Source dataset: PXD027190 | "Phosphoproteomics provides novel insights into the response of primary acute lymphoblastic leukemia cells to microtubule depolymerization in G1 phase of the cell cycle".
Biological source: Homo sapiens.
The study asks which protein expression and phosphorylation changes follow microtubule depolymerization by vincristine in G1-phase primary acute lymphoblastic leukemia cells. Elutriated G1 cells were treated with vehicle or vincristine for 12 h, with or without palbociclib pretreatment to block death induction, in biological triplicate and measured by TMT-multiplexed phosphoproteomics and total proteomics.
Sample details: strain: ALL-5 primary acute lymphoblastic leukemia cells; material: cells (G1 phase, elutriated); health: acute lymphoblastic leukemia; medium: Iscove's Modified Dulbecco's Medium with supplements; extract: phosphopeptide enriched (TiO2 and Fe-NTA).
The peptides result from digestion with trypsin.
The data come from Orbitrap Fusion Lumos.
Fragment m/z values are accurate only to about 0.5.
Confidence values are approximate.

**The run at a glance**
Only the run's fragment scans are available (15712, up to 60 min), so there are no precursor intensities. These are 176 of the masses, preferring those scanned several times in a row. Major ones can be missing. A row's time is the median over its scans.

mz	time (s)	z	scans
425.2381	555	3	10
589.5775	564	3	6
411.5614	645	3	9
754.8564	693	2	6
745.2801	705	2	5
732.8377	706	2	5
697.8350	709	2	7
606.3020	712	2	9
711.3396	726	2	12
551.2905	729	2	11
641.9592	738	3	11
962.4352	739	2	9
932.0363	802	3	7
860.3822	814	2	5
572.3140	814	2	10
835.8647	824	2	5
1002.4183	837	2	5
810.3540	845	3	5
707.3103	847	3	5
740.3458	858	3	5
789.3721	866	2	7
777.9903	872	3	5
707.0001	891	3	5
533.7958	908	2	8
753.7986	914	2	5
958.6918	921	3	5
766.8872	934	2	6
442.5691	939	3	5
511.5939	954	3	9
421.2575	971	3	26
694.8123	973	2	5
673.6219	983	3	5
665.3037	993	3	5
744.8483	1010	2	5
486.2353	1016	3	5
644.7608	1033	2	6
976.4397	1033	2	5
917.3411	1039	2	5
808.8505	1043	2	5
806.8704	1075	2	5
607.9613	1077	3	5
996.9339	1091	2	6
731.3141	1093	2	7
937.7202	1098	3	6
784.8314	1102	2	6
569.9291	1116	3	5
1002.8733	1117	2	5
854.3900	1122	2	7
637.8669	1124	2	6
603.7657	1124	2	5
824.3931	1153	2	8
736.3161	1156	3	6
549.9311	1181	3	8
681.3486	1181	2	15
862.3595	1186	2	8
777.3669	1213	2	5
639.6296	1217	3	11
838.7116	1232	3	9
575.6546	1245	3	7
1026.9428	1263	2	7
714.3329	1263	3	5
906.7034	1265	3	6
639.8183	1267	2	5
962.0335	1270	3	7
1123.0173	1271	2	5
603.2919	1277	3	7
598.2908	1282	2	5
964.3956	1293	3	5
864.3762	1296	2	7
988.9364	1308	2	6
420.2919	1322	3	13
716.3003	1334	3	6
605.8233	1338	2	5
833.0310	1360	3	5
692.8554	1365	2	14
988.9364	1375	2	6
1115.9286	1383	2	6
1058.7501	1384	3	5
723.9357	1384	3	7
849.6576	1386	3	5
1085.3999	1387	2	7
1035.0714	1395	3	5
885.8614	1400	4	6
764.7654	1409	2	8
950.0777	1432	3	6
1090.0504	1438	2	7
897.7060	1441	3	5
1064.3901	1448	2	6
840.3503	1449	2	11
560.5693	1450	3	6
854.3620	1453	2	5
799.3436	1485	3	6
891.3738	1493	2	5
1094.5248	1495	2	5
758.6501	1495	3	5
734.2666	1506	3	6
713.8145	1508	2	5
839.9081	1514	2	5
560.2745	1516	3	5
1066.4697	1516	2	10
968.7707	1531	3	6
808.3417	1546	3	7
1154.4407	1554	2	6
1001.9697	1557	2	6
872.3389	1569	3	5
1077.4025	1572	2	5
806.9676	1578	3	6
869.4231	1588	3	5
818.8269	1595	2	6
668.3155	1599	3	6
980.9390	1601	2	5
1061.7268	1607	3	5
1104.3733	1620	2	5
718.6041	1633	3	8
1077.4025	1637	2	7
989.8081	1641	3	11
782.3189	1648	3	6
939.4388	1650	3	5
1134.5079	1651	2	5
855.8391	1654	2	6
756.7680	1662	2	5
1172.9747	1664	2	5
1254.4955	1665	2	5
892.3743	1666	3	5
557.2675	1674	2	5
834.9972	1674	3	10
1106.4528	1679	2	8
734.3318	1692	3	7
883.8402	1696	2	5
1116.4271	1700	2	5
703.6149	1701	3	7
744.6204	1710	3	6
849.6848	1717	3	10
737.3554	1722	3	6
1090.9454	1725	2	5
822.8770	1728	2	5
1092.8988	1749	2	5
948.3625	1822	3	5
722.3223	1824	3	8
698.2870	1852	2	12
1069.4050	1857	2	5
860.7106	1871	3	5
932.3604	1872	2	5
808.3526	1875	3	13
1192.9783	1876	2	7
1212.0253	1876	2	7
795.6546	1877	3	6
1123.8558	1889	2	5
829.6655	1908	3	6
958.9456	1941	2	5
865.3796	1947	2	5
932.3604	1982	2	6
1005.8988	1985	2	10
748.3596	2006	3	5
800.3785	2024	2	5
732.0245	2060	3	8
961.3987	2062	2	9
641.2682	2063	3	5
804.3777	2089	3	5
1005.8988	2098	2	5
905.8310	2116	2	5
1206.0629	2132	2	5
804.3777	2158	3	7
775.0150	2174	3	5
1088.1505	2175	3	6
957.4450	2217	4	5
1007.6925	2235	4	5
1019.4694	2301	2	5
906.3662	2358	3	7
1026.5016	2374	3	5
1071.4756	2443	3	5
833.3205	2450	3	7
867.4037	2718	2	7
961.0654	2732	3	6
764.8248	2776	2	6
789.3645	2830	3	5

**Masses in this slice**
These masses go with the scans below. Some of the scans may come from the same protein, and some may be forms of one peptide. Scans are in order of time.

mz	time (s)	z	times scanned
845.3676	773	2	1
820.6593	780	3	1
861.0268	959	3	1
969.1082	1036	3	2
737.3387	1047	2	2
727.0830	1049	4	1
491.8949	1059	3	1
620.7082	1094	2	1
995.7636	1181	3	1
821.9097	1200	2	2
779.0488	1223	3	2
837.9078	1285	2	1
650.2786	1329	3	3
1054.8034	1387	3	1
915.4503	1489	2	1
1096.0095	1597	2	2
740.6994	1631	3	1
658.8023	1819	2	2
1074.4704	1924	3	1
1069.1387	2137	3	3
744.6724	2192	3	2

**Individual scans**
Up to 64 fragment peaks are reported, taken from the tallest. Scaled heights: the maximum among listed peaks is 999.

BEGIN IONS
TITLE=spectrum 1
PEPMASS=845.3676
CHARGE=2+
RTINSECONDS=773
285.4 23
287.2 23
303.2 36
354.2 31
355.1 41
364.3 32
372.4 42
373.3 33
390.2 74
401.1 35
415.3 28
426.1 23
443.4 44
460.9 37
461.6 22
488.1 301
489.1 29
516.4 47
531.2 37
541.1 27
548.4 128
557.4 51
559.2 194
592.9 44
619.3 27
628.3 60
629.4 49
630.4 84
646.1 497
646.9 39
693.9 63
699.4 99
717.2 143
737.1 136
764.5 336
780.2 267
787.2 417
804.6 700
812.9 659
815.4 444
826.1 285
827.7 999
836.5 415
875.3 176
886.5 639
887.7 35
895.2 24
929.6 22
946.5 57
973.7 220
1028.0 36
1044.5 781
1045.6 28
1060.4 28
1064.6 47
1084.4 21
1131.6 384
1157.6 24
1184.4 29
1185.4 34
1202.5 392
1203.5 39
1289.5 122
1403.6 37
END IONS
Putative IDs:
#1 [TMT6plex]-GQTNNAASASASNS[Phospho]T 0.65
#2 [TMT6plex]-GQTNNAASASASNST[Phospho] 0.30
The fragments leave the site open.
From: Glycogen synthase kinase-3 beta (GSK3B, P49841)
Peak assignments (best match): 401.1 (y(3)), 488.1 (y(4)), 559.2 (y(5)), 646.1 (y(6)), 717.2 (y(7)), 804.6 (y(8)), 875.3 (y(9)), 946.5 (y(10)), 1060.4 (y(11)), 415.3 (b(2)), 516.4 (b(3)), 630.4 (b(4)), 815.4 (b(6)), 886.5 (b(7)), 973.7 (b(8)), 1044.5 (b(9)), 1131.6 (b(10)), 1202.5 (b(11)), 1289.5 (b(12)), 303.2 (y(3)-H3PO4), 390.2 (y(4)-H3PO4), 541.1 (y(5)-H2O), 548.4 (y(6)-H3PO4), 628.3 (y(6)-H2O), 619.3 (y(7)-H3PO4), 699.4 (y(7)-H2O), 1185.4 (b(11)-NH3), 836.5 (parent-H2O²⁺), 489.1 (y(4) 13C), 1045.6 (b(9) 13C), 1203.5 (b(11) 13C)

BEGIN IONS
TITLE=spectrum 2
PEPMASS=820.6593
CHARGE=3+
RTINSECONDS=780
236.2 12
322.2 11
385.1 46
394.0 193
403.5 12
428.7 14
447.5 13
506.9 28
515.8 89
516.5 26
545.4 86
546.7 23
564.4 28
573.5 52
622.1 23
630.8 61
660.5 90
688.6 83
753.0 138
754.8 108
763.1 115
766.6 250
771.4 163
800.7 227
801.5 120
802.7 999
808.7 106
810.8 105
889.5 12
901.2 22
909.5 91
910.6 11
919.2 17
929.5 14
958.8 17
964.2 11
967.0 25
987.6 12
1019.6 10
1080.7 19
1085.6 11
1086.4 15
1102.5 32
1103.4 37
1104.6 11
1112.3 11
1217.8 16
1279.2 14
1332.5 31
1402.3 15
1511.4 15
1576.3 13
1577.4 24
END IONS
Putative IDs:
#1 [TMT6plex]-SLDDS[Phospho]EEDDDEDSGHSSRR 0.99
From: Polycystin-2 (PKD2, Q13563)
Peak assignments: 394.0 (y(7)²⁺), 515.8 (y(9)²⁺), 573.5 (y(10)²⁺), 630.8 (y(11)²⁺), 688.6 (y(12)²⁺), 753.0 (y(13)²⁺), 660.5 (b(4)), 763.1 (b(18)³⁺), 506.9 (y(9)-H2O²⁺), 564.4 (y(10)-H2O²⁺), 909.5 (y(16)-H3PO4²⁺), 967.0 (y(17)-H3PO4²⁺), 1102.5 (b(8)-H3PO4), 1332.5 (b(10)-H3PO4), 771.4 (b(11)-H2O²⁺), 545.4 (b(3) or y(14)³⁺), 808.7 (y(14)-H2O²⁺ or y(14)-NH3²⁺)

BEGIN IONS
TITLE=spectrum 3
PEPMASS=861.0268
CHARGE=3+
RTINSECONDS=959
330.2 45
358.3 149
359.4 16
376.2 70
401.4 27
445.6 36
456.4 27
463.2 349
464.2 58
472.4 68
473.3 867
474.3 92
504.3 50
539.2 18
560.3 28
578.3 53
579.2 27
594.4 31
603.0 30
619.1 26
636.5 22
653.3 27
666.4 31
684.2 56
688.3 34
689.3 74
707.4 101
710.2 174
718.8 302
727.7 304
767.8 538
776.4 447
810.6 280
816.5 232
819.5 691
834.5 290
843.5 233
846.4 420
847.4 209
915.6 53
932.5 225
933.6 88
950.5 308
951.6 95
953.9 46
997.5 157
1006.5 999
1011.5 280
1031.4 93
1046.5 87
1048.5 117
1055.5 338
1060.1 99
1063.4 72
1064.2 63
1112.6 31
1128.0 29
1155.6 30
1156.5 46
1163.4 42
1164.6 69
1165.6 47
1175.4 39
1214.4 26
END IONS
Putative IDs: unidentified

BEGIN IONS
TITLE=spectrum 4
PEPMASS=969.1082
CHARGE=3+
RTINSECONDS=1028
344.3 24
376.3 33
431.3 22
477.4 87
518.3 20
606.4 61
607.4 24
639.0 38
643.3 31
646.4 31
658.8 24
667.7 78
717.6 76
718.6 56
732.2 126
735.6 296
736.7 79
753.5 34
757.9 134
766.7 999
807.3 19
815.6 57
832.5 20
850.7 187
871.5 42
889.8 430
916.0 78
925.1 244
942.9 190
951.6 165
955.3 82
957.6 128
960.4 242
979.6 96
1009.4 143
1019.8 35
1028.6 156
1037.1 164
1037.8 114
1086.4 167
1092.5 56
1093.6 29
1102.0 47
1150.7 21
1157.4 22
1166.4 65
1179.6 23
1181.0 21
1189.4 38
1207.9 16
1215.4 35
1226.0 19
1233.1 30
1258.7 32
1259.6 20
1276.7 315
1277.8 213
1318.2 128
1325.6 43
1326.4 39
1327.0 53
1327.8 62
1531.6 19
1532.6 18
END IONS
Putative IDs:
#1 [TMT6plex]-NSSQQDNSSRES[Phospho]PSLEDEETK[TMT6plex] 0.80
#2 [TMT6plex]-NSSQQDNS[Phospho]SRESPSLEDEETK[TMT6plex] 0.10
#3 [TMT6plex]-NSSQQDNSS[Phospho]RESPSLEDEETK[TMT6plex] 0.05
The fragments leave the site open.
From: Remodeling and spacing factor 1 (RSF1, Q96T23)
Peak assignments (best match): 376.3 (y(1)), 477.4 (y(2)), 606.4 (y(3)), 735.6 (y(4)), 850.7 (y(5)), 979.6 (y(6)), 1092.5 (y(7)), 1179.6 (y(8)), 1276.7 (y(9)), 639.0 (y(9)²⁺), 1009.4 (y(15)²⁺), 344.3 (b(1)), 431.3 (b(2)), 518.3 (b(3)), 646.4 (b(4)), 889.8 (b(6)), 732.2 (b(11)²⁺), 1028.6 (b(16)²⁺), 1086.4 (b(17)²⁺), 1150.7 (b(18)²⁺), 1215.4 (b(19)²⁺), 717.6 (y(4)-H2O), 1258.7 (y(9)-H2O), 942.9 (y(14)-H2O²⁺), 960.4 (y(15)-H3PO4²⁺), 1189.4 (y(19)-H3PO4²⁺), 871.5 (b(6)-H2O), 766.7 (b(12)-H3PO4²⁺), 955.3 (b(15)-H2O²⁺), 1037.1 (b(17)-H3PO4²⁺), 1102.0 (b(18)-H3PO4²⁺), 1166.4 (b(19)-H3PO4²⁺), 607.4 (y(3) 13C), 736.7 (y(4) 13C), 1093.6 (y(7) 13C), 1259.6 (y(9)-H2O 13C), 1277.8 (y(9) 13C)

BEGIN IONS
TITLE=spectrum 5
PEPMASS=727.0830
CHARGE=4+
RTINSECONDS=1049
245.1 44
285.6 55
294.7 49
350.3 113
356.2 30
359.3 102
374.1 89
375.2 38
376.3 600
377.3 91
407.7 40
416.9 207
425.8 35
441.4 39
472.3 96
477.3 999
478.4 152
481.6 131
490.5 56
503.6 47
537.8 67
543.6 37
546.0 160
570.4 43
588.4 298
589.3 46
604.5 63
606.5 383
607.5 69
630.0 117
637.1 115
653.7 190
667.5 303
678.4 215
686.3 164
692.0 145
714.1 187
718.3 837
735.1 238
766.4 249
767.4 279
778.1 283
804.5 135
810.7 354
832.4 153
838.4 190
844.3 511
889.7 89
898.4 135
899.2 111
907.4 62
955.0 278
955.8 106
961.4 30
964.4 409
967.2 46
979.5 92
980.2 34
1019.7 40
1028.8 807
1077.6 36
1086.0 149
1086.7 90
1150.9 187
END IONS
Putative IDs:
#1 [TMT6plex]-NSSQQDNSSRES[Phospho]PSLEDEETK[TMT6plex] 0.85
#2 [TMT6plex]-NSSQQDNSS[Phospho]RESPSLEDEETK[TMT6plex] 0.05
The fragments leave the site open.
From: Remodeling and spacing factor 1 (RSF1, Q96T23)
Peak assignments (best match): 376.3 (y(1)), 477.3 (y(2)), 606.5 (y(3)), 425.8 (y(5)²⁺), 979.5 (y(6)), 546.0 (b(8)²⁺), 667.5 (b(10)²⁺), 907.4 (b(14)²⁺), 964.4 (b(15)²⁺), 1028.8 (b(16)²⁺), 1086.0 (b(17)²⁺), 1150.9 (b(18)²⁺), 588.4 (y(3)-H2O), 832.4 (y(5)-H2O), 961.4 (y(6)-H2O), 766.4 (b(12)-H3PO4²⁺), 898.4 (b(14)-H2O²⁺), 955.0 (b(15)-H2O²⁺), 377.3 (y(1) 13C), 478.4 (y(2) 13C), 607.5 (y(3) 13C)

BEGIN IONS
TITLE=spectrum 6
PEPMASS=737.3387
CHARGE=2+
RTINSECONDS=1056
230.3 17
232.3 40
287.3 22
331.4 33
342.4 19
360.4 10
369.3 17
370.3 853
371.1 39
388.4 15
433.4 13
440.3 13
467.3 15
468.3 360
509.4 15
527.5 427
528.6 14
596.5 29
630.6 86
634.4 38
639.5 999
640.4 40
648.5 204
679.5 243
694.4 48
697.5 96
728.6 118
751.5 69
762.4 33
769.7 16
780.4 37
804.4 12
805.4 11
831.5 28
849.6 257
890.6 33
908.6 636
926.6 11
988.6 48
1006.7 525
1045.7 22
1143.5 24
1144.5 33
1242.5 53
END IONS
Putative IDs:
#1 [TMT6plex]-GT[Phospho]PSQS[Phospho]PVVGR 0.98
From: Arf-GAP domain and FG repeat-containing protein 1 (AGFG1, P52594)
Peak assignments: 232.3 (y(2)), 331.4 (y(3)), 527.5 (y(5)), 694.4 (y(6)), 1006.7 (y(9)), 287.3 (b(1)), 468.3 (b(2)), 780.4 (b(5)), 1143.5 (b(8)), 1242.5 (b(9)), 596.5 (y(6)-H3PO4), 908.6 (y(9)-H3PO4), 988.6 (y(9)-H2O), 370.3 (b(2)-H3PO4), 467.3 (b(3)-H3PO4), 634.4 (b(4)-H2O), 762.4 (b(5)-H2O), 849.6 (b(6)-H3PO4), 1045.7 (b(8)-H3PO4), 1144.5 (b(9)-H3PO4), 440.3 (a(2)), 728.6 (parent-H2O²⁺), 528.6 (y(5) 13C)

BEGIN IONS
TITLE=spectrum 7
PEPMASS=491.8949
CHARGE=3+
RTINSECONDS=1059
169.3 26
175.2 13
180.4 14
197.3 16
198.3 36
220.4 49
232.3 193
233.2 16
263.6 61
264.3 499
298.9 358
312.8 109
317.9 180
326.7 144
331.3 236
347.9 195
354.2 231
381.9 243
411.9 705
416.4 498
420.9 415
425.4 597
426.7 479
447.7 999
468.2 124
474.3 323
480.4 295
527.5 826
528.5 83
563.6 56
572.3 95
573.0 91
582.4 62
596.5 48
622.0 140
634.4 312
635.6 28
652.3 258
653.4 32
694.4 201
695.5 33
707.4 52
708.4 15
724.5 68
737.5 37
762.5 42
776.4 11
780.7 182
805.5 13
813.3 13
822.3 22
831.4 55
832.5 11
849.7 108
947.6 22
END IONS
The same neutral mass as scan 6, in a different charge state and at about the same time. Shared peaks include scan 6's b(2), y(2), y(3), y(5) and y(6).
Putative IDs:
#1 [TMT6plex]-GT[Phospho]PSQS[Phospho]PVVGR 0.98
From: Arf-GAP domain and FG repeat-containing protein 1 (AGFG1, P52594)
Peak assignments: 175.2 (y(1)), 232.3 (y(2)), 331.3 (y(3)), 527.5 (y(5)), 264.3 (y(5)²⁺), 694.4 (y(6)), 347.9 (y(6)²⁺), 822.3 (y(7)), 411.9 (y(7)²⁺), 468.2 (b(2)), 652.3 (b(4)), 326.7 (b(4)²⁺), 947.6 (b(6)), 474.3 (b(6)²⁺), 572.3 (b(8)²⁺), 622.0 (b(9)²⁺), 596.5 (y(6)-H3PO4), 298.9 (y(6)-H3PO4²⁺), 724.5 (y(7)-H3PO4), 634.4 (b(4)-H2O), 762.5 (b(5)-H2O), 381.9 (b(5)-H2O²⁺), 425.4 (b(6)-H3PO4²⁺), 573.0 (b(9)-H3PO4²⁺), 528.5 (y(5) 13C), 653.4 (b(4) 13C), 695.5 (y(6) 13C)

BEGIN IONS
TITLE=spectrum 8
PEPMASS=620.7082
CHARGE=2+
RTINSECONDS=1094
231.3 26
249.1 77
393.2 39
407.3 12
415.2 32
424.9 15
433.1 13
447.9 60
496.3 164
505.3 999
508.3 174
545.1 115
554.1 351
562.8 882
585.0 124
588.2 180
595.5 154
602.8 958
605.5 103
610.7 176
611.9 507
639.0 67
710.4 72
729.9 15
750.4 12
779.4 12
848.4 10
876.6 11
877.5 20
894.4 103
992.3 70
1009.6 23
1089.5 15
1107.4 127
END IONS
Putative IDs:
#1 [TMT6plex]-YDSDS[Phospho]DDD 0.98
From: Thioredoxin domain-containing protein 9 (TXNDC9, O14530)
Peak assignments: 249.1 (y(2)), 393.2 (b(1)), 508.3 (b(2)), 595.5 (b(3)), 710.4 (b(4)), 992.3 (b(6)), 1107.4 (b(7)), 433.1 (y(4)-H3PO4), 750.4 (y(7)-H3PO4), 779.4 (b(5)-H3PO4), 894.4 (b(6)-H3PO4), 1009.6 (b(7)-H3PO4), 1089.5 (b(7)-H2O), 505.3 (b(7)-H3PO4²⁺), 611.9 (parent-H2O²⁺)

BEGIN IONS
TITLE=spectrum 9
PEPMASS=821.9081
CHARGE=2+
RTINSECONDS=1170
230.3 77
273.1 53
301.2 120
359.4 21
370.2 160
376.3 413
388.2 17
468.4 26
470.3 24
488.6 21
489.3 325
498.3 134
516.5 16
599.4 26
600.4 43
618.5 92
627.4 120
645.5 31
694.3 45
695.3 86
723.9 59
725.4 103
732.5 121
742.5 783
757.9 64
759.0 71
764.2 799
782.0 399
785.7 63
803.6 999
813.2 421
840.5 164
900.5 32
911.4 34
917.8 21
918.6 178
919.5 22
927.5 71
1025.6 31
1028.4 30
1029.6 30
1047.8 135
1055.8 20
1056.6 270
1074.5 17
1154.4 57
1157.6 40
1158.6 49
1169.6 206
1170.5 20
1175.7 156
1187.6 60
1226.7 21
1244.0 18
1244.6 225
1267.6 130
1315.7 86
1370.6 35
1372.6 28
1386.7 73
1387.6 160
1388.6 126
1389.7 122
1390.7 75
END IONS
Putative IDs:
#1 [TMT6plex]-AS[Phospho]QEDANEIK[TMT6plex] 0.99
From: E3 ubiquitin-protein ligase BRE1A (RNF20, Q5VTR2)
Peak assignments: 376.3 (y(1)), 489.3 (y(2)), 618.5 (y(3)), 732.5 (y(4)), 803.6 (y(5)), 918.6 (y(6)), 1047.8 (y(7)), 1175.7 (y(8)), 301.2 (b(1)), 468.4 (b(2)), 725.4 (b(4)), 840.5 (b(5)), 911.4 (b(6)), 1025.6 (b(7)), 1154.4 (b(8)), 1267.6 (b(9)), 359.4 (y(1)-NH3), 600.4 (y(3)-H2O), 785.7 (y(5)-H2O), 900.5 (y(6)-H2O), 1029.6 (y(7)-H2O), 1157.6 (y(8)-H2O), 1158.6 (y(8)-NH3), 1244.6 (y(9)-H3PO4), 370.2 (b(2)-H3PO4), 498.3 (b(3)-H3PO4), 627.4 (b(4)-H3PO4), 742.5 (b(5)-H3PO4), 927.5 (b(7)-H3PO4), 1056.6 (b(8)-H3PO4), 1169.6 (b(9)-H3PO4), 273.1 (a(1)), 813.2 (parent-H2O²⁺), 919.5 (y(6) 13C), 1170.5 (b(9)-H3PO4 13C)

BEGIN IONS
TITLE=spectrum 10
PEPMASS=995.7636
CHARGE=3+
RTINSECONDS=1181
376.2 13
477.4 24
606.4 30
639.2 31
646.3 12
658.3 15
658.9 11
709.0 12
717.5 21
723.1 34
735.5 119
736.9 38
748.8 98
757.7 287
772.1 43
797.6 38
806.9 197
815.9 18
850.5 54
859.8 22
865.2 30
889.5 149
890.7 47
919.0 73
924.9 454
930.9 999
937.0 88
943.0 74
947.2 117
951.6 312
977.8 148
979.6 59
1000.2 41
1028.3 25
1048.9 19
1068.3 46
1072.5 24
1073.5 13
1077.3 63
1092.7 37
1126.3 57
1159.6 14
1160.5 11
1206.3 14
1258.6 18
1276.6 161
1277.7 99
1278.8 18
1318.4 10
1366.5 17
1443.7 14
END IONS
Against scan 5, the neutral mass is about 79.97 Da heavier. Shared peaks include that scan's y(2), y(3) and y(6). Moved by the same mass, divided by the ion's charge: scan 5's b(14)²⁺ to 947.2.
Putative IDs:
#1 [TMT6plex]-NSSQQDNSS[Phospho]RES[Phospho]PSLEDEETK[TMT6plex] 0.55
#2 [TMT6plex]-NSSQQDNS[Phospho]SRES[Phospho]PSLEDEETK[TMT6plex] 0.40
The fragments leave the site open.
From: Remodeling and spacing factor 1 (RSF1, Q96T23)
Peak assignments (best match): 477.4 (y(2)), 606.4 (y(3)), 735.5 (y(4)), 850.5 (y(5)), 979.6 (y(6)), 1092.7 (y(7)), 1276.6 (y(9)), 1443.7 (y(10)), 865.2 (y(12)²⁺), 889.5 (b(6)), 772.1 (b(11)²⁺), 947.2 (b(14)²⁺), 717.5 (y(4)-H2O), 943.0 (y(14)-H3PO4²⁺), 1000.2 (y(15)-H3PO4²⁺), 1072.5 (b(8)-H2O), 1159.6 (b(9)-H3PO4), 723.1 (b(11)-H3PO4²⁺), 1077.3 (b(17)-H3PO4²⁺), 1160.5 (b(9)-H3PO4 13C), 1277.7 (y(9) 13C)

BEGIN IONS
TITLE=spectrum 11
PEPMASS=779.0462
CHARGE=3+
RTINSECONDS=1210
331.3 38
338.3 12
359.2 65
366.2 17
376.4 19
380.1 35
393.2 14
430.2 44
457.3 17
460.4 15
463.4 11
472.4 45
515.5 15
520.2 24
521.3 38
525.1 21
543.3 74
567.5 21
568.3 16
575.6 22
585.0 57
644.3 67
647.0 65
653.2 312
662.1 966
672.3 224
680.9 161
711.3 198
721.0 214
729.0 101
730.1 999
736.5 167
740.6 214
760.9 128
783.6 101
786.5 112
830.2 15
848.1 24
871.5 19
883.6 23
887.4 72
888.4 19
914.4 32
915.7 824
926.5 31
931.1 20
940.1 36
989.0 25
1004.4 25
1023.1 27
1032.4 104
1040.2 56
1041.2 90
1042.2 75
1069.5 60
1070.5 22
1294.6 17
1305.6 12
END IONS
Putative IDs:
#1 [TMT6plex]-EALENEPGPQGTLS[Phospho]GAGSRR 0.40
#2 [TMT6plex]-EALENEPGPQGTLSGAGS[Phospho]RR 0.40
#3 [TMT6plex]-EALENEPGPQGT[Phospho]LSGAGSRR 0.20
The fragments leave the site open.
From: BLOC-1-related complex subunit 6 (BORCS6, Q96GS4)
Peak assignments (best match): 1041.2 (y(10)), 521.3 (y(10)²⁺), 711.3 (y(14)²⁺), 989.0 (y(19)²⁺), 359.2 (b(1)), 430.2 (b(2)), 543.3 (b(3)), 786.5 (b(5)), 915.7 (b(6)), 1069.5 (b(8)), 1294.6 (b(10)), 472.4 (y(10)-H3PO4²⁺), 585.0 (y(12)-H3PO4²⁺), 848.1 (y(17)-H3PO4²⁺), 940.1 (y(19)-H3PO4²⁺), 1032.4 (b(19)-H3PO4²⁺), 662.1 (y(14)-H3PO4²⁺ or y(13)²⁺), 672.3 (b(4) or y(7)-H3PO4), 783.6 (b(13)²⁺ or y(16)-H3PO4²⁺), 1042.2 (y(10) 13C), 1070.5 (b(8) 13C)

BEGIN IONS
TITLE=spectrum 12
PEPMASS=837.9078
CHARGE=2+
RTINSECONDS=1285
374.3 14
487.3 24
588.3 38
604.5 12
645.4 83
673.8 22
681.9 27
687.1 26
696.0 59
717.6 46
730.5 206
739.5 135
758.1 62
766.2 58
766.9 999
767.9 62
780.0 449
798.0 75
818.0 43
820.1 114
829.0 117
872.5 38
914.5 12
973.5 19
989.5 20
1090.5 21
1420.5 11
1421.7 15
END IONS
Putative IDs:
#1 [TMT6plex]-GSLTGVQTC[Carbamidomethyl]RTS[Phospho]V 0.70
#2 [TMT6plex]-GSLTGVQTC[Carbamidomethyl]RT[Phospho]SV 0.25
The fragments leave the site open.
From: Endosialin (CD248, Q9HCU0)
Peak assignments (best match): 374.3 (b(2)), 487.3 (b(3)), 588.3 (b(4)), 645.4 (b(5)), 872.5 (b(7)), 973.5 (b(8)), 696.0 (b(11)²⁺), 989.5 (y(9)-H3PO4), 1090.5 (y(10)-H3PO4), 730.5 (b(12)-H3PO4²⁺), 829.0 (parent-H2O²⁺)

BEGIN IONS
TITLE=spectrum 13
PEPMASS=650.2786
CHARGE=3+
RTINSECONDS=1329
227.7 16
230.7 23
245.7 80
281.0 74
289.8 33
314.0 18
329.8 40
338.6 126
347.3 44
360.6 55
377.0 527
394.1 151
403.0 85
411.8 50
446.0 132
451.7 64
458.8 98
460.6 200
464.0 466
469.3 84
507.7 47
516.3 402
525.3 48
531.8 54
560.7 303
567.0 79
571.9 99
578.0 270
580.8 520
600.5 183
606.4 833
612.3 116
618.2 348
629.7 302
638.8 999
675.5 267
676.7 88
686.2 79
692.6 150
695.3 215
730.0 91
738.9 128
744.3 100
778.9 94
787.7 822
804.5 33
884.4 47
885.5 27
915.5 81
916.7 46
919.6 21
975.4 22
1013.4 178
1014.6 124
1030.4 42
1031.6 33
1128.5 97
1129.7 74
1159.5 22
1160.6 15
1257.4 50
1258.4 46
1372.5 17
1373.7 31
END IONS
Putative IDs:
#1 [TMT6plex]-MEADAS[Phospho]VDMFS[Phospho]K[TMT6plex] 0.55
From: Thioredoxin domain-containing protein 9 (TXNDC9, O14530), if the peptide is right
Peak assignments: 1013.4 (b(7)), 1128.5 (b(8)), 787.7 (b(11)²⁺), 525.3 (y(2)-H2O), 915.5 (b(7)-H3PO4), 1030.4 (b(8)-H3PO4), 916.7 (b(7)-H3PO4 13C), 1014.6 (b(7) 13C), 1031.6 (b(8)-H3PO4 13C)

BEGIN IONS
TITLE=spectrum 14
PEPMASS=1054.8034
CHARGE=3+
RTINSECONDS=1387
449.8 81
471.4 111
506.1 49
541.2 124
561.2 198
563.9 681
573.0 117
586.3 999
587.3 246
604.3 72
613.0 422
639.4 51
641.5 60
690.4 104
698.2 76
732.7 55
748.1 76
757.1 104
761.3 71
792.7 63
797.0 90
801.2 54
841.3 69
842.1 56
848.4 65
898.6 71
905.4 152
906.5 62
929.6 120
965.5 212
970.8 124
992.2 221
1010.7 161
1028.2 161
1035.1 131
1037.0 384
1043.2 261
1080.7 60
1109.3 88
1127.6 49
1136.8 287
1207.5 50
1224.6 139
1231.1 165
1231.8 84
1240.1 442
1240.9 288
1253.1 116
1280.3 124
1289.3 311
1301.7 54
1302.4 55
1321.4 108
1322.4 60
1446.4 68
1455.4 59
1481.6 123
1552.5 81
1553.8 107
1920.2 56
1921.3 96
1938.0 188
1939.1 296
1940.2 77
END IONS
Putative IDs:
#1 [TMT6plex]-LQDSRS[Phospho]LDGLSEAC[Carbamidomethyl]GGAGSSGSAESGAGGGR 0.65
#2 [TMT6plex]-LQDS[Phospho]RSLDGLSEAC[Carbamidomethyl]GGAGSSGSAESGAGGGR 0.30
The fragments leave the site open.
From: BLOC-1-related complex subunit 6 (BORCS6, Q96GS4)
Peak assignments (best match): 561.2 (y(7)), 690.4 (y(8)), 761.3 (y(9)), 848.4 (y(10)), 905.4 (y(11)), 992.2 (y(12)), 604.3 (y(15)²⁺), 1321.4 (y(17)), 1552.5 (y(19)), 1939.1 (y(23)), 1289.3 (y(28)²⁺), 471.4 (b(2)), 586.3 (b(3)), 1224.6 (b(8)), 613.0 (b(8)²⁺), 641.5 (b(9)²⁺), 1301.7 (b(24)²⁺), 1240.1 (y(28)-H3PO4²⁺), 1280.3 (y(28)-H2O²⁺), 898.6 (b(6)-H3PO4), 449.8 (b(6)-H3PO4²⁺), 563.9 (b(8)-H3PO4²⁺), 757.1 (b(12)-H3PO4²⁺), 792.7 (b(13)-H3PO4²⁺), 929.6 (b(16)-H3PO4²⁺), 1037.0 (b(19)-H3PO4²⁺), 1080.7 (b(20)-H3PO4²⁺), 1109.3 (b(21)-H3PO4²⁺), 1481.6 (y(18) or b(11)), 587.3 (b(3) 13C), 906.5 (y(11) 13C), 1322.4 (y(17) 13C), 1940.2 (y(23) 13C)

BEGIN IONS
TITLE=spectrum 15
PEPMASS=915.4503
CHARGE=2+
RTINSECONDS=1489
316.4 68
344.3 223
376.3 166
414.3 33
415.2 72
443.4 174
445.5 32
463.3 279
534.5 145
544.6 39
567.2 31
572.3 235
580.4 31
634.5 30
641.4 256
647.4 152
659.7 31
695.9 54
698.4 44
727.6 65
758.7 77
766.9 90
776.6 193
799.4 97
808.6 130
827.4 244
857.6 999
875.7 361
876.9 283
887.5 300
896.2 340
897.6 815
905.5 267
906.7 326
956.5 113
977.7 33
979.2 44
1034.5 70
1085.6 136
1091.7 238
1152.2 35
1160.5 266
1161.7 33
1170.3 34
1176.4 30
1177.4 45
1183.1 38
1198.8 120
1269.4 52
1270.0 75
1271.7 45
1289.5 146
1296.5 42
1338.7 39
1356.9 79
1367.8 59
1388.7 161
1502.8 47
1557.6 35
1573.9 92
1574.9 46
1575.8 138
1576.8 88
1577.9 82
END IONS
Putative IDs:
#1 [TMT6plex]-NVES[Phospho]GEEELASK[TMT6plex] 0.99
From: Serine/threonine-protein phosphatase PGAM5, mitochondrial (PGAM5, Q96HS1)
Peak assignments: 376.3 (y(1)), 463.3 (y(2)), 534.5 (y(3)), 647.4 (y(4)), 776.6 (y(5)), 905.5 (y(6)), 1034.5 (y(7)), 1091.7 (y(8)), 344.3 (b(1)), 443.4 (b(2)), 572.3 (b(3)), 1296.5 (b(9)), 1367.8 (b(10)), 1160.5 (y(9)-H3PO4), 1289.5 (y(10)-H3PO4), 1388.7 (y(11)-H3PO4), 641.4 (b(4)-H3PO4), 698.4 (b(5)-H3PO4), 827.4 (b(6)-H3PO4), 956.5 (b(7)-H3PO4), 1085.6 (b(8)-H3PO4), 1356.9 (b(11)-H3PO4), 316.4 (a(1)), 415.2 (a(2)), 906.7 (parent-H2O²⁺), 1161.7 (y(9)-H3PO4 13C)

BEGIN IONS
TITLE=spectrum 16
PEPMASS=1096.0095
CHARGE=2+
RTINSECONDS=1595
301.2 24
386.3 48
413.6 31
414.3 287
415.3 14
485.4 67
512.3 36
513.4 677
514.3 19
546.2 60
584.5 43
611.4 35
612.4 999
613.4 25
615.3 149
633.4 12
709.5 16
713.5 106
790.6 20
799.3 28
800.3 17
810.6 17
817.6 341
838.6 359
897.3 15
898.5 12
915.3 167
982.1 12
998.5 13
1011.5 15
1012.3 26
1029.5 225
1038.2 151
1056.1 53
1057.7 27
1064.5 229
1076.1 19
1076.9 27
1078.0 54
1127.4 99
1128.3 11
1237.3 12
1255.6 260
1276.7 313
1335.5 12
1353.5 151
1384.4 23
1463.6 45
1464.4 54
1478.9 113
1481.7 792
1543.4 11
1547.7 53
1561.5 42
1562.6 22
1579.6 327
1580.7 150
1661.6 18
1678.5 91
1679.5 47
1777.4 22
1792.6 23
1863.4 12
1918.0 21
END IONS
Putative IDs:
#1 [TMT6plex]-ALVVPEPEPDSDS[Phospho]NQER 0.98
From: E3 ubiquitin-protein ligase BRE1A (RNF20, Q5VTR2)
Peak assignments: 546.2 (y(4)), 915.3 (y(7)), 1127.4 (y(9)), 1353.5 (y(11)), 1579.6 (y(13)), 1678.5 (y(14)), 301.2 (b(1)), 414.3 (b(2)), 513.4 (b(3)), 612.4 (b(4)), 709.5 (b(5)), 838.6 (b(6)), 1064.5 (b(8)), 1276.7 (b(10)), 1478.9 (b(12)), 615.3 (y(5)-H3PO4), 1012.3 (y(8)-H2O), 1029.5 (y(9)-H3PO4), 1255.6 (y(11)-H3PO4), 1335.5 (y(11)-H2O), 1384.4 (y(12)-H3PO4), 1464.4 (y(12)-H2O), 1481.7 (y(13)-H3PO4), 1561.5 (y(13)-H2O), 1547.7 (b(13)-H3PO4), 386.3 (a(2)), 485.4 (a(3)), 584.5 (a(4)), 514.3 (b(3) 13C), 613.4 (b(4) 13C), 1128.3 (y(9) 13C), 1679.5 (y(14) 13C)

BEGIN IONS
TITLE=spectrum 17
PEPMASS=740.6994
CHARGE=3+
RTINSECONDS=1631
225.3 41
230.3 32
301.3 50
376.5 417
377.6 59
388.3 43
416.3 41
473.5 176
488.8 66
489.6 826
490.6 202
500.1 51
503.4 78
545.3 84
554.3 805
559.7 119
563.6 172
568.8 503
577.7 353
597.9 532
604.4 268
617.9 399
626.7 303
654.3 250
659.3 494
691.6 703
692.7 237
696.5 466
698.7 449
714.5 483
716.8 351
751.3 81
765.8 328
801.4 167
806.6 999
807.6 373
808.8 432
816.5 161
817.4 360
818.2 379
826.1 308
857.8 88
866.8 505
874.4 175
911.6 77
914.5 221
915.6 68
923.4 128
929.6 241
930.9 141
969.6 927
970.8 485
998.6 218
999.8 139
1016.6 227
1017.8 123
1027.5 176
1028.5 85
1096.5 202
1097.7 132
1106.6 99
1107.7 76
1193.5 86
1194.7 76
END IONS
Putative IDs:
#1 [TMT6plex]-SSS[Phospho]TELLSHYDSDIK[TMT6plex] 0.30
#2 [TMT6plex]-SS[Phospho]STELLSHYDSDIK[TMT6plex] 0.30
#3 [TMT6plex]-S[Phospho]SSTELLSHYDSDIK[TMT6plex] 0.25
#4 [TMT6plex]-SSST[Phospho]ELLSHYDSDIK[TMT6plex] 0.10
The fragments leave the site open.
From: Rho GTPase-activating protein 15 (ARHGAP15, Q53QZ3)
Peak assignments (best match): 376.5 (y(1)), 489.6 (y(2)), 604.4 (y(3)), 691.6 (y(4)), 806.6 (y(5)), 969.6 (y(6)), 1106.6 (y(7)), 554.3 (y(7)²⁺), 1193.5 (y(8)), 801.4 (b(5)), 914.5 (b(6)), 1027.5 (b(7)), 626.7 (b(9)²⁺), 765.8 (b(11)²⁺), 808.8 (b(12)²⁺), 866.8 (b(13)²⁺), 923.4 (b(14)²⁺), 473.5 (b(3)-H3PO4), 929.6 (b(7)-H3PO4), 1016.6 (b(8)-H3PO4), 577.7 (b(9)-H3PO4²⁺), 659.3 (b(10)-H3PO4²⁺), 716.8 (b(11)-H3PO4²⁺), 857.8 (b(13)-H2O²⁺), 874.4 (b(14)-H3PO4²⁺), 654.3 (y(9)²⁺ or b(4)-H2O), 816.5 (b(6)-H3PO4 or y(12)-H2O²⁺), 377.6 (y(1) 13C), 490.6 (y(2) 13C), 692.7 (y(4) 13C), 807.6 (y(5) 13C), 915.6 (b(6) 13C), 970.8 (y(6) 13C), 1028.5 (b(7) 13C), 1107.7 (y(7) 13C)

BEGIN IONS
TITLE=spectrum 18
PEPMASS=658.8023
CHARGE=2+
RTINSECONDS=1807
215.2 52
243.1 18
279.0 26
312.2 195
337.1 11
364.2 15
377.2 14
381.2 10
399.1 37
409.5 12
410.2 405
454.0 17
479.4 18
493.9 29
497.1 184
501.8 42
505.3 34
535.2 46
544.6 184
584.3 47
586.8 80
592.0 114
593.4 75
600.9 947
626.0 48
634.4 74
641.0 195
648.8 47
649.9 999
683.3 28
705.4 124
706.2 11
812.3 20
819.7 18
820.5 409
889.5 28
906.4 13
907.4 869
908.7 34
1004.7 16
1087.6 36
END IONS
Putative IDs:
#1 [TMT6plex]-FQEADSPT[Phospho]L 0.98
From: Integrin beta-7 (ITGB7, P26010)
Peak assignments: 410.2 (y(3)), 497.1 (y(4)), 683.3 (y(6)), 377.2 (b(1)), 505.3 (b(2)), 634.4 (b(3)), 705.4 (b(4)), 820.5 (b(5)), 907.4 (b(6)), 215.2 (y(2)-H3PO4), 312.2 (y(3)-H3PO4), 399.1 (y(4)-H3PO4), 889.5 (b(6)-H2O), 1087.6 (b(8)-H3PO4), 649.9 (parent-H2O²⁺), 706.2 (b(4) 13C)

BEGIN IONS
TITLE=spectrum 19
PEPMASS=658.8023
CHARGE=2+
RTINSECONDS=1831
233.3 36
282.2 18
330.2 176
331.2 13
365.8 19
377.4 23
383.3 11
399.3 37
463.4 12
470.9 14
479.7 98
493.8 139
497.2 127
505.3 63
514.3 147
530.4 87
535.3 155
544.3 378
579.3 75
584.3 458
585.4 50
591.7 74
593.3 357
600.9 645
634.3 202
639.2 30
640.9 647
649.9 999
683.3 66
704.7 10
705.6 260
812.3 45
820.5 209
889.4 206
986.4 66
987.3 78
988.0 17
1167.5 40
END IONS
The same precursor as scan 18 and at about the same time. A modification may sit on another residue here, which would move the fragments between the two sites. Recurring here: scan 18's b(1), b(2), b(3), b(4), b(5), y(4) and y(6).
Putative IDs:
#1 [TMT6plex]-FQEADS[Phospho]PTL 0.99
From: Integrin beta-7 (ITGB7, P26010)
Peak assignments: 233.3 (y(2)), 330.2 (y(3)), 497.2 (y(4)), 683.3 (y(6)), 812.3 (y(7)), 377.4 (b(1)), 505.3 (b(2)), 634.3 (b(3)), 705.6 (b(4)), 820.5 (b(5)), 987.3 (b(6)), 399.3 (y(4)-H3PO4), 514.3 (y(5)-H3PO4), 889.4 (b(6)-H3PO4), 986.4 (b(7)-H3PO4), 1167.5 (b(8)-H2O), 544.3 (b(8)-H3PO4²⁺), 649.9 (parent-H2O²⁺)

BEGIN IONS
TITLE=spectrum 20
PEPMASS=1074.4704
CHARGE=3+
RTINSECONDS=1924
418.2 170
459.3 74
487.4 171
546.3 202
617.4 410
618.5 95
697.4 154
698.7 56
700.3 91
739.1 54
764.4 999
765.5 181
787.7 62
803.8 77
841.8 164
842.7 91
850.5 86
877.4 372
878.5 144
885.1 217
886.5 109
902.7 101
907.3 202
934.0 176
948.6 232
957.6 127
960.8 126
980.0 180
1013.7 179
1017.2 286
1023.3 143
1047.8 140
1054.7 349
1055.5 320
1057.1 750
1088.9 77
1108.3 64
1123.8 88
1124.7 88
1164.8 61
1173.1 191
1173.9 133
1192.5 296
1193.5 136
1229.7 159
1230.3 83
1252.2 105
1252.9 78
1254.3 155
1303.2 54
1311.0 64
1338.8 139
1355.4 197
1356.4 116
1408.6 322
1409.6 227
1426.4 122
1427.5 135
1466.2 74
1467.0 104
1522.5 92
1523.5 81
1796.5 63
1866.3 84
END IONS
Putative IDs:
#1 [TMT6plex]-QEPLGS[Phospho]DSEGVNC[Carbamidomethyl]LAYDEAIM[Oxidation]AQQDR 0.90
#2 [TMT6plex]-QEPLGSDS[Phospho]EGVNC[Carbamidomethyl]LAYDEAIM[Oxidation]AQQDR 0.10
The fragments leave the site open.
From: Ubiquitin thioesterase OTUB1 (OTUB1, Q96FW1)
Peak assignments (best match): 418.2 (y(3)), 546.3 (y(4)), 617.4 (y(5)), 764.4 (y(6)), 877.4 (y(7)), 948.6 (y(8)), 1192.5 (y(10)), 850.5 (y(14)²⁺), 907.3 (y(15)²⁺), 487.4 (b(2)), 697.4 (b(4)), 1408.6 (b(11)), 934.0 (b(15)²⁺), 1173.1 (b(19)²⁺), 1229.7 (b(20)²⁺), 1303.2 (b(21)²⁺), 1338.8 (b(22)²⁺), 1467.0 (b(24)²⁺), 885.1 (b(15)-H3PO4²⁺), 1088.9 (b(18)-H3PO4²⁺), 459.3 (a(2)), 1254.3 (b(21)-H3PO4²⁺ or y(22)-H2O²⁺), 618.5 (y(5) 13C), 765.5 (y(6) 13C), 878.5 (y(7) 13C), 1193.5 (y(10) 13C), 1409.6 (b(11) 13C)

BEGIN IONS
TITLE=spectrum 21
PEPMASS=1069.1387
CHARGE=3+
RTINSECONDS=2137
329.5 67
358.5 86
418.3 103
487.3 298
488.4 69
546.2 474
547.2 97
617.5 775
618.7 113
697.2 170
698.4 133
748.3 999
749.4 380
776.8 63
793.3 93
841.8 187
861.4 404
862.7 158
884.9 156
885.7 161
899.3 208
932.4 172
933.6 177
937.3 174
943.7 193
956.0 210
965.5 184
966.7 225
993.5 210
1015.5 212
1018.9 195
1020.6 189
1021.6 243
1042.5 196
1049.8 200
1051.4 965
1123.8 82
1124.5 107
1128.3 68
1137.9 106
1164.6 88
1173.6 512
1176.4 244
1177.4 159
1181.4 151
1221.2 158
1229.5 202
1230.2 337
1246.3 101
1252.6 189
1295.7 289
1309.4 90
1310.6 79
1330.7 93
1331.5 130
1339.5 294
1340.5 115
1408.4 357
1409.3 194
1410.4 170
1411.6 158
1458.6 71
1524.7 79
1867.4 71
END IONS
Against scan 20, the neutral mass is about 16.00 Da lighter. The peaks in common include that scan's b(2), b(4), b(11), b(20)²⁺, y(3), y(4) and y(5). Shifted by that mass, divided by the ion's charge: scan 20's b(22)²⁺ to 1330.7, b(24)²⁺ to 1458.6, y(6) to 748.3, y(7) to 861.4, y(8) to 932.4.
Putative IDs:
#1 [TMT6plex]-QEPLGS[Phospho]DSEGVNC[Carbamidomethyl]LAYDEAIMAQQDR 0.80
#2 [TMT6plex]-QEPLGSDS[Phospho]EGVNC[Carbamidomethyl]LAYDEAIMAQQDR 0.15
The fragments leave the site open.
From: Ubiquitin thioesterase OTUB1 (OTUB1, Q96FW1)
Peak assignments (best match): 418.3 (y(3)), 546.2 (y(4)), 617.5 (y(5)), 748.3 (y(6)), 861.4 (y(7)), 932.4 (y(8)), 1176.4 (y(10)), 1339.5 (y(11)), 899.3 (y(15)²⁺), 487.3 (b(2)), 697.2 (b(4)), 1252.6 (b(9)), 1309.4 (b(10)), 1408.4 (b(11)), 841.8 (b(13)²⁺), 1015.5 (b(16)²⁺), 1137.9 (b(18)²⁺), 1229.5 (b(20)²⁺), 1330.7 (b(22)²⁺), 1458.6 (b(24)²⁺), 793.3 (b(13)-H3PO4²⁺), 884.9 (b(15)-H3PO4²⁺), 966.7 (b(16)-H3PO4²⁺), 1128.3 (b(18)-H2O²⁺), 1124.5 (b(19)-H3PO4²⁺), 488.4 (b(2) 13C), 547.2 (y(4) 13C), 749.4 (y(6) 13C), 1177.4 (y(10) 13C), 1340.5 (y(11) 13C), 1409.3 (b(11) 13C)

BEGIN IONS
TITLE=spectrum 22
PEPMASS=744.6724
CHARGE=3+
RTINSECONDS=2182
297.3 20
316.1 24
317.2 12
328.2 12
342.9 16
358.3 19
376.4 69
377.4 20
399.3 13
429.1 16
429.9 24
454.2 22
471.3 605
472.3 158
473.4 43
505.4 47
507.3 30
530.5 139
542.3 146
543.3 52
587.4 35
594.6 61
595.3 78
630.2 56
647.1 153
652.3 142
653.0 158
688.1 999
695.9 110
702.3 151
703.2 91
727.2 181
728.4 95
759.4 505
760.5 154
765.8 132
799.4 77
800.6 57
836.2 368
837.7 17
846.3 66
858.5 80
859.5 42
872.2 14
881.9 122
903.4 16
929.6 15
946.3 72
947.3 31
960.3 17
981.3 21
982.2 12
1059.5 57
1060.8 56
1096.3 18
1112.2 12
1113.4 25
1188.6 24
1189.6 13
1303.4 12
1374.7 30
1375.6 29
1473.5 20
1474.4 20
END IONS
Putative IDs:
#1 [TMT6plex]-C[Carbamidomethyl]S[Phospho]LEFLEDAVGC[Carbamidomethyl]APAQR 0.99
From: CDK5 and ABL1 enzyme substrate 2 (CABLES2, Q9BTV7)
Peak assignments: 471.3 (y(4)), 542.3 (y(5)), 702.3 (y(6)), 759.4 (y(7)), 858.5 (y(8)), 429.9 (y(8)²⁺), 587.4 (y(11)²⁺), 799.4 (b(4)), 946.3 (b(5)), 1059.5 (b(6)), 530.5 (b(6)²⁺), 1188.6 (b(7)), 1374.7 (b(9)), 688.1 (b(9)²⁺), 765.8 (b(11)²⁺), 881.9 (b(13)²⁺), 454.2 (y(4)-NH3), 652.3 (b(3)-H2O or b(8)²⁺), 472.3 (y(4) 13C), 543.3 (y(5) 13C), 703.2 (y(6) 13C), 760.5 (y(7) 13C), 859.5 (y(8) 13C), 947.3 (b(5) 13C), 1189.6 (b(7) 13C)

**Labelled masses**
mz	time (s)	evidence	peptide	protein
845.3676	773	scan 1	[TMT6plex]-GQTNNAASASASNS[Phospho]T (site uncertain)	GSK3B
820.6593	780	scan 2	[TMT6plex]-SLDDS[Phospho]EEDDDEDSGHSSRR	PKD2
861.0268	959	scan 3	unassigned	-
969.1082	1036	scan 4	[TMT6plex]-NSSQQDNSSRES[Phospho]PSLEDEETK[TMT6plex] (site uncertain)	RSF1
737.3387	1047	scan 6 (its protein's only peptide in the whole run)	[TMT6plex]-GT[Phospho]PSQS[Phospho]PVVGR	AGFG1 (rests on one peptide)
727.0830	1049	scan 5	[TMT6plex]-NSSQQDNSSRES[Phospho]PSLEDEETK[TMT6plex] (site uncertain)	RSF1
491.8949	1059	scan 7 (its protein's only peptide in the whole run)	[TMT6plex]-GT[Phospho]PSQS[Phospho]PVVGR	AGFG1 (rests on one peptide)
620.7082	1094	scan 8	[TMT6plex]-YDSDS[Phospho]DDD	TXNDC9
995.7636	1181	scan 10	[TMT6plex]-NSSQQDNSS[Phospho]RES[Phospho]PSLEDEETK[TMT6plex] (site uncertain)	RSF1
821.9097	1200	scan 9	[TMT6plex]-AS[Phospho]QEDANEIK[TMT6plex]	RNF20
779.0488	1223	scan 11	[TMT6plex]-EALENEPGPQGTLS[Phospho]GAGSRR (site uncertain)	BORCS6
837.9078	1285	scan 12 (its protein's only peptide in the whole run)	[TMT6plex]-GSLTGVQTC[Carbamidomethyl]RTS[Phospho]V (site uncertain)	CD248 (rests on one peptide)
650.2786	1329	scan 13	[TMT6plex]-MEADAS[Phospho]VDMFS[Phospho]K[TMT6plex] (uncertain)	TXNDC9, if the peptide is right
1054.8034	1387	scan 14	[TMT6plex]-LQDSRS[Phospho]LDGLSEAC[Carbamidomethyl]GGAGSSGSAESGAGGGR (site uncertain)	BORCS6
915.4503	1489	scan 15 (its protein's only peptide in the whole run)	[TMT6plex]-NVES[Phospho]GEEELASK[TMT6plex]	PGAM5 (rests on one peptide)
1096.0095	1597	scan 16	[TMT6plex]-ALVVPEPEPDSDS[Phospho]NQER	RNF20
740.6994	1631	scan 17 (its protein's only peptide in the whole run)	[TMT6plex]-SSS[Phospho]TELLSHYDSDIK[TMT6plex] (site uncertain)	ARHGAP15 (rests on one peptide)
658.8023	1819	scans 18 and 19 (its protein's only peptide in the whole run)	[TMT6plex]-FQEADS[Phospho]PTL	ITGB7 (rests on one peptide)
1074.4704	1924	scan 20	[TMT6plex]-QEPLGS[Phospho]DSEGVNC[Carbamidomethyl]LAYDEAIM[Oxidation]AQQDR (site uncertain)	OTUB1
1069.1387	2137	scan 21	[TMT6plex]-QEPLGS[Phospho]DSEGVNC[Carbamidomethyl]LAYDEAIMAQQDR (site uncertain)	OTUB1
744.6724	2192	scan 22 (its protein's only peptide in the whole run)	[TMT6plex]-C[Carbamidomethyl]S[Phospho]LEFLEDAVGC[Carbamidomethyl]APAQR	CABLES2 (rests on one peptide)

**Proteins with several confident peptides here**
- Scans 9 and 16: 2 peptides of E3 ubiquitin-protein ligase BRE1A (RNF20, Q5VTR2). These scans cover residues 126-142 and 552-561 of its 975 residues.
- Scans 11 and 14: 2 peptides of BLOC-1-related complex subunit 6 (BORCS6, Q96GS4). These scans cover residues 76-95 and 163-193 of its 357 residues.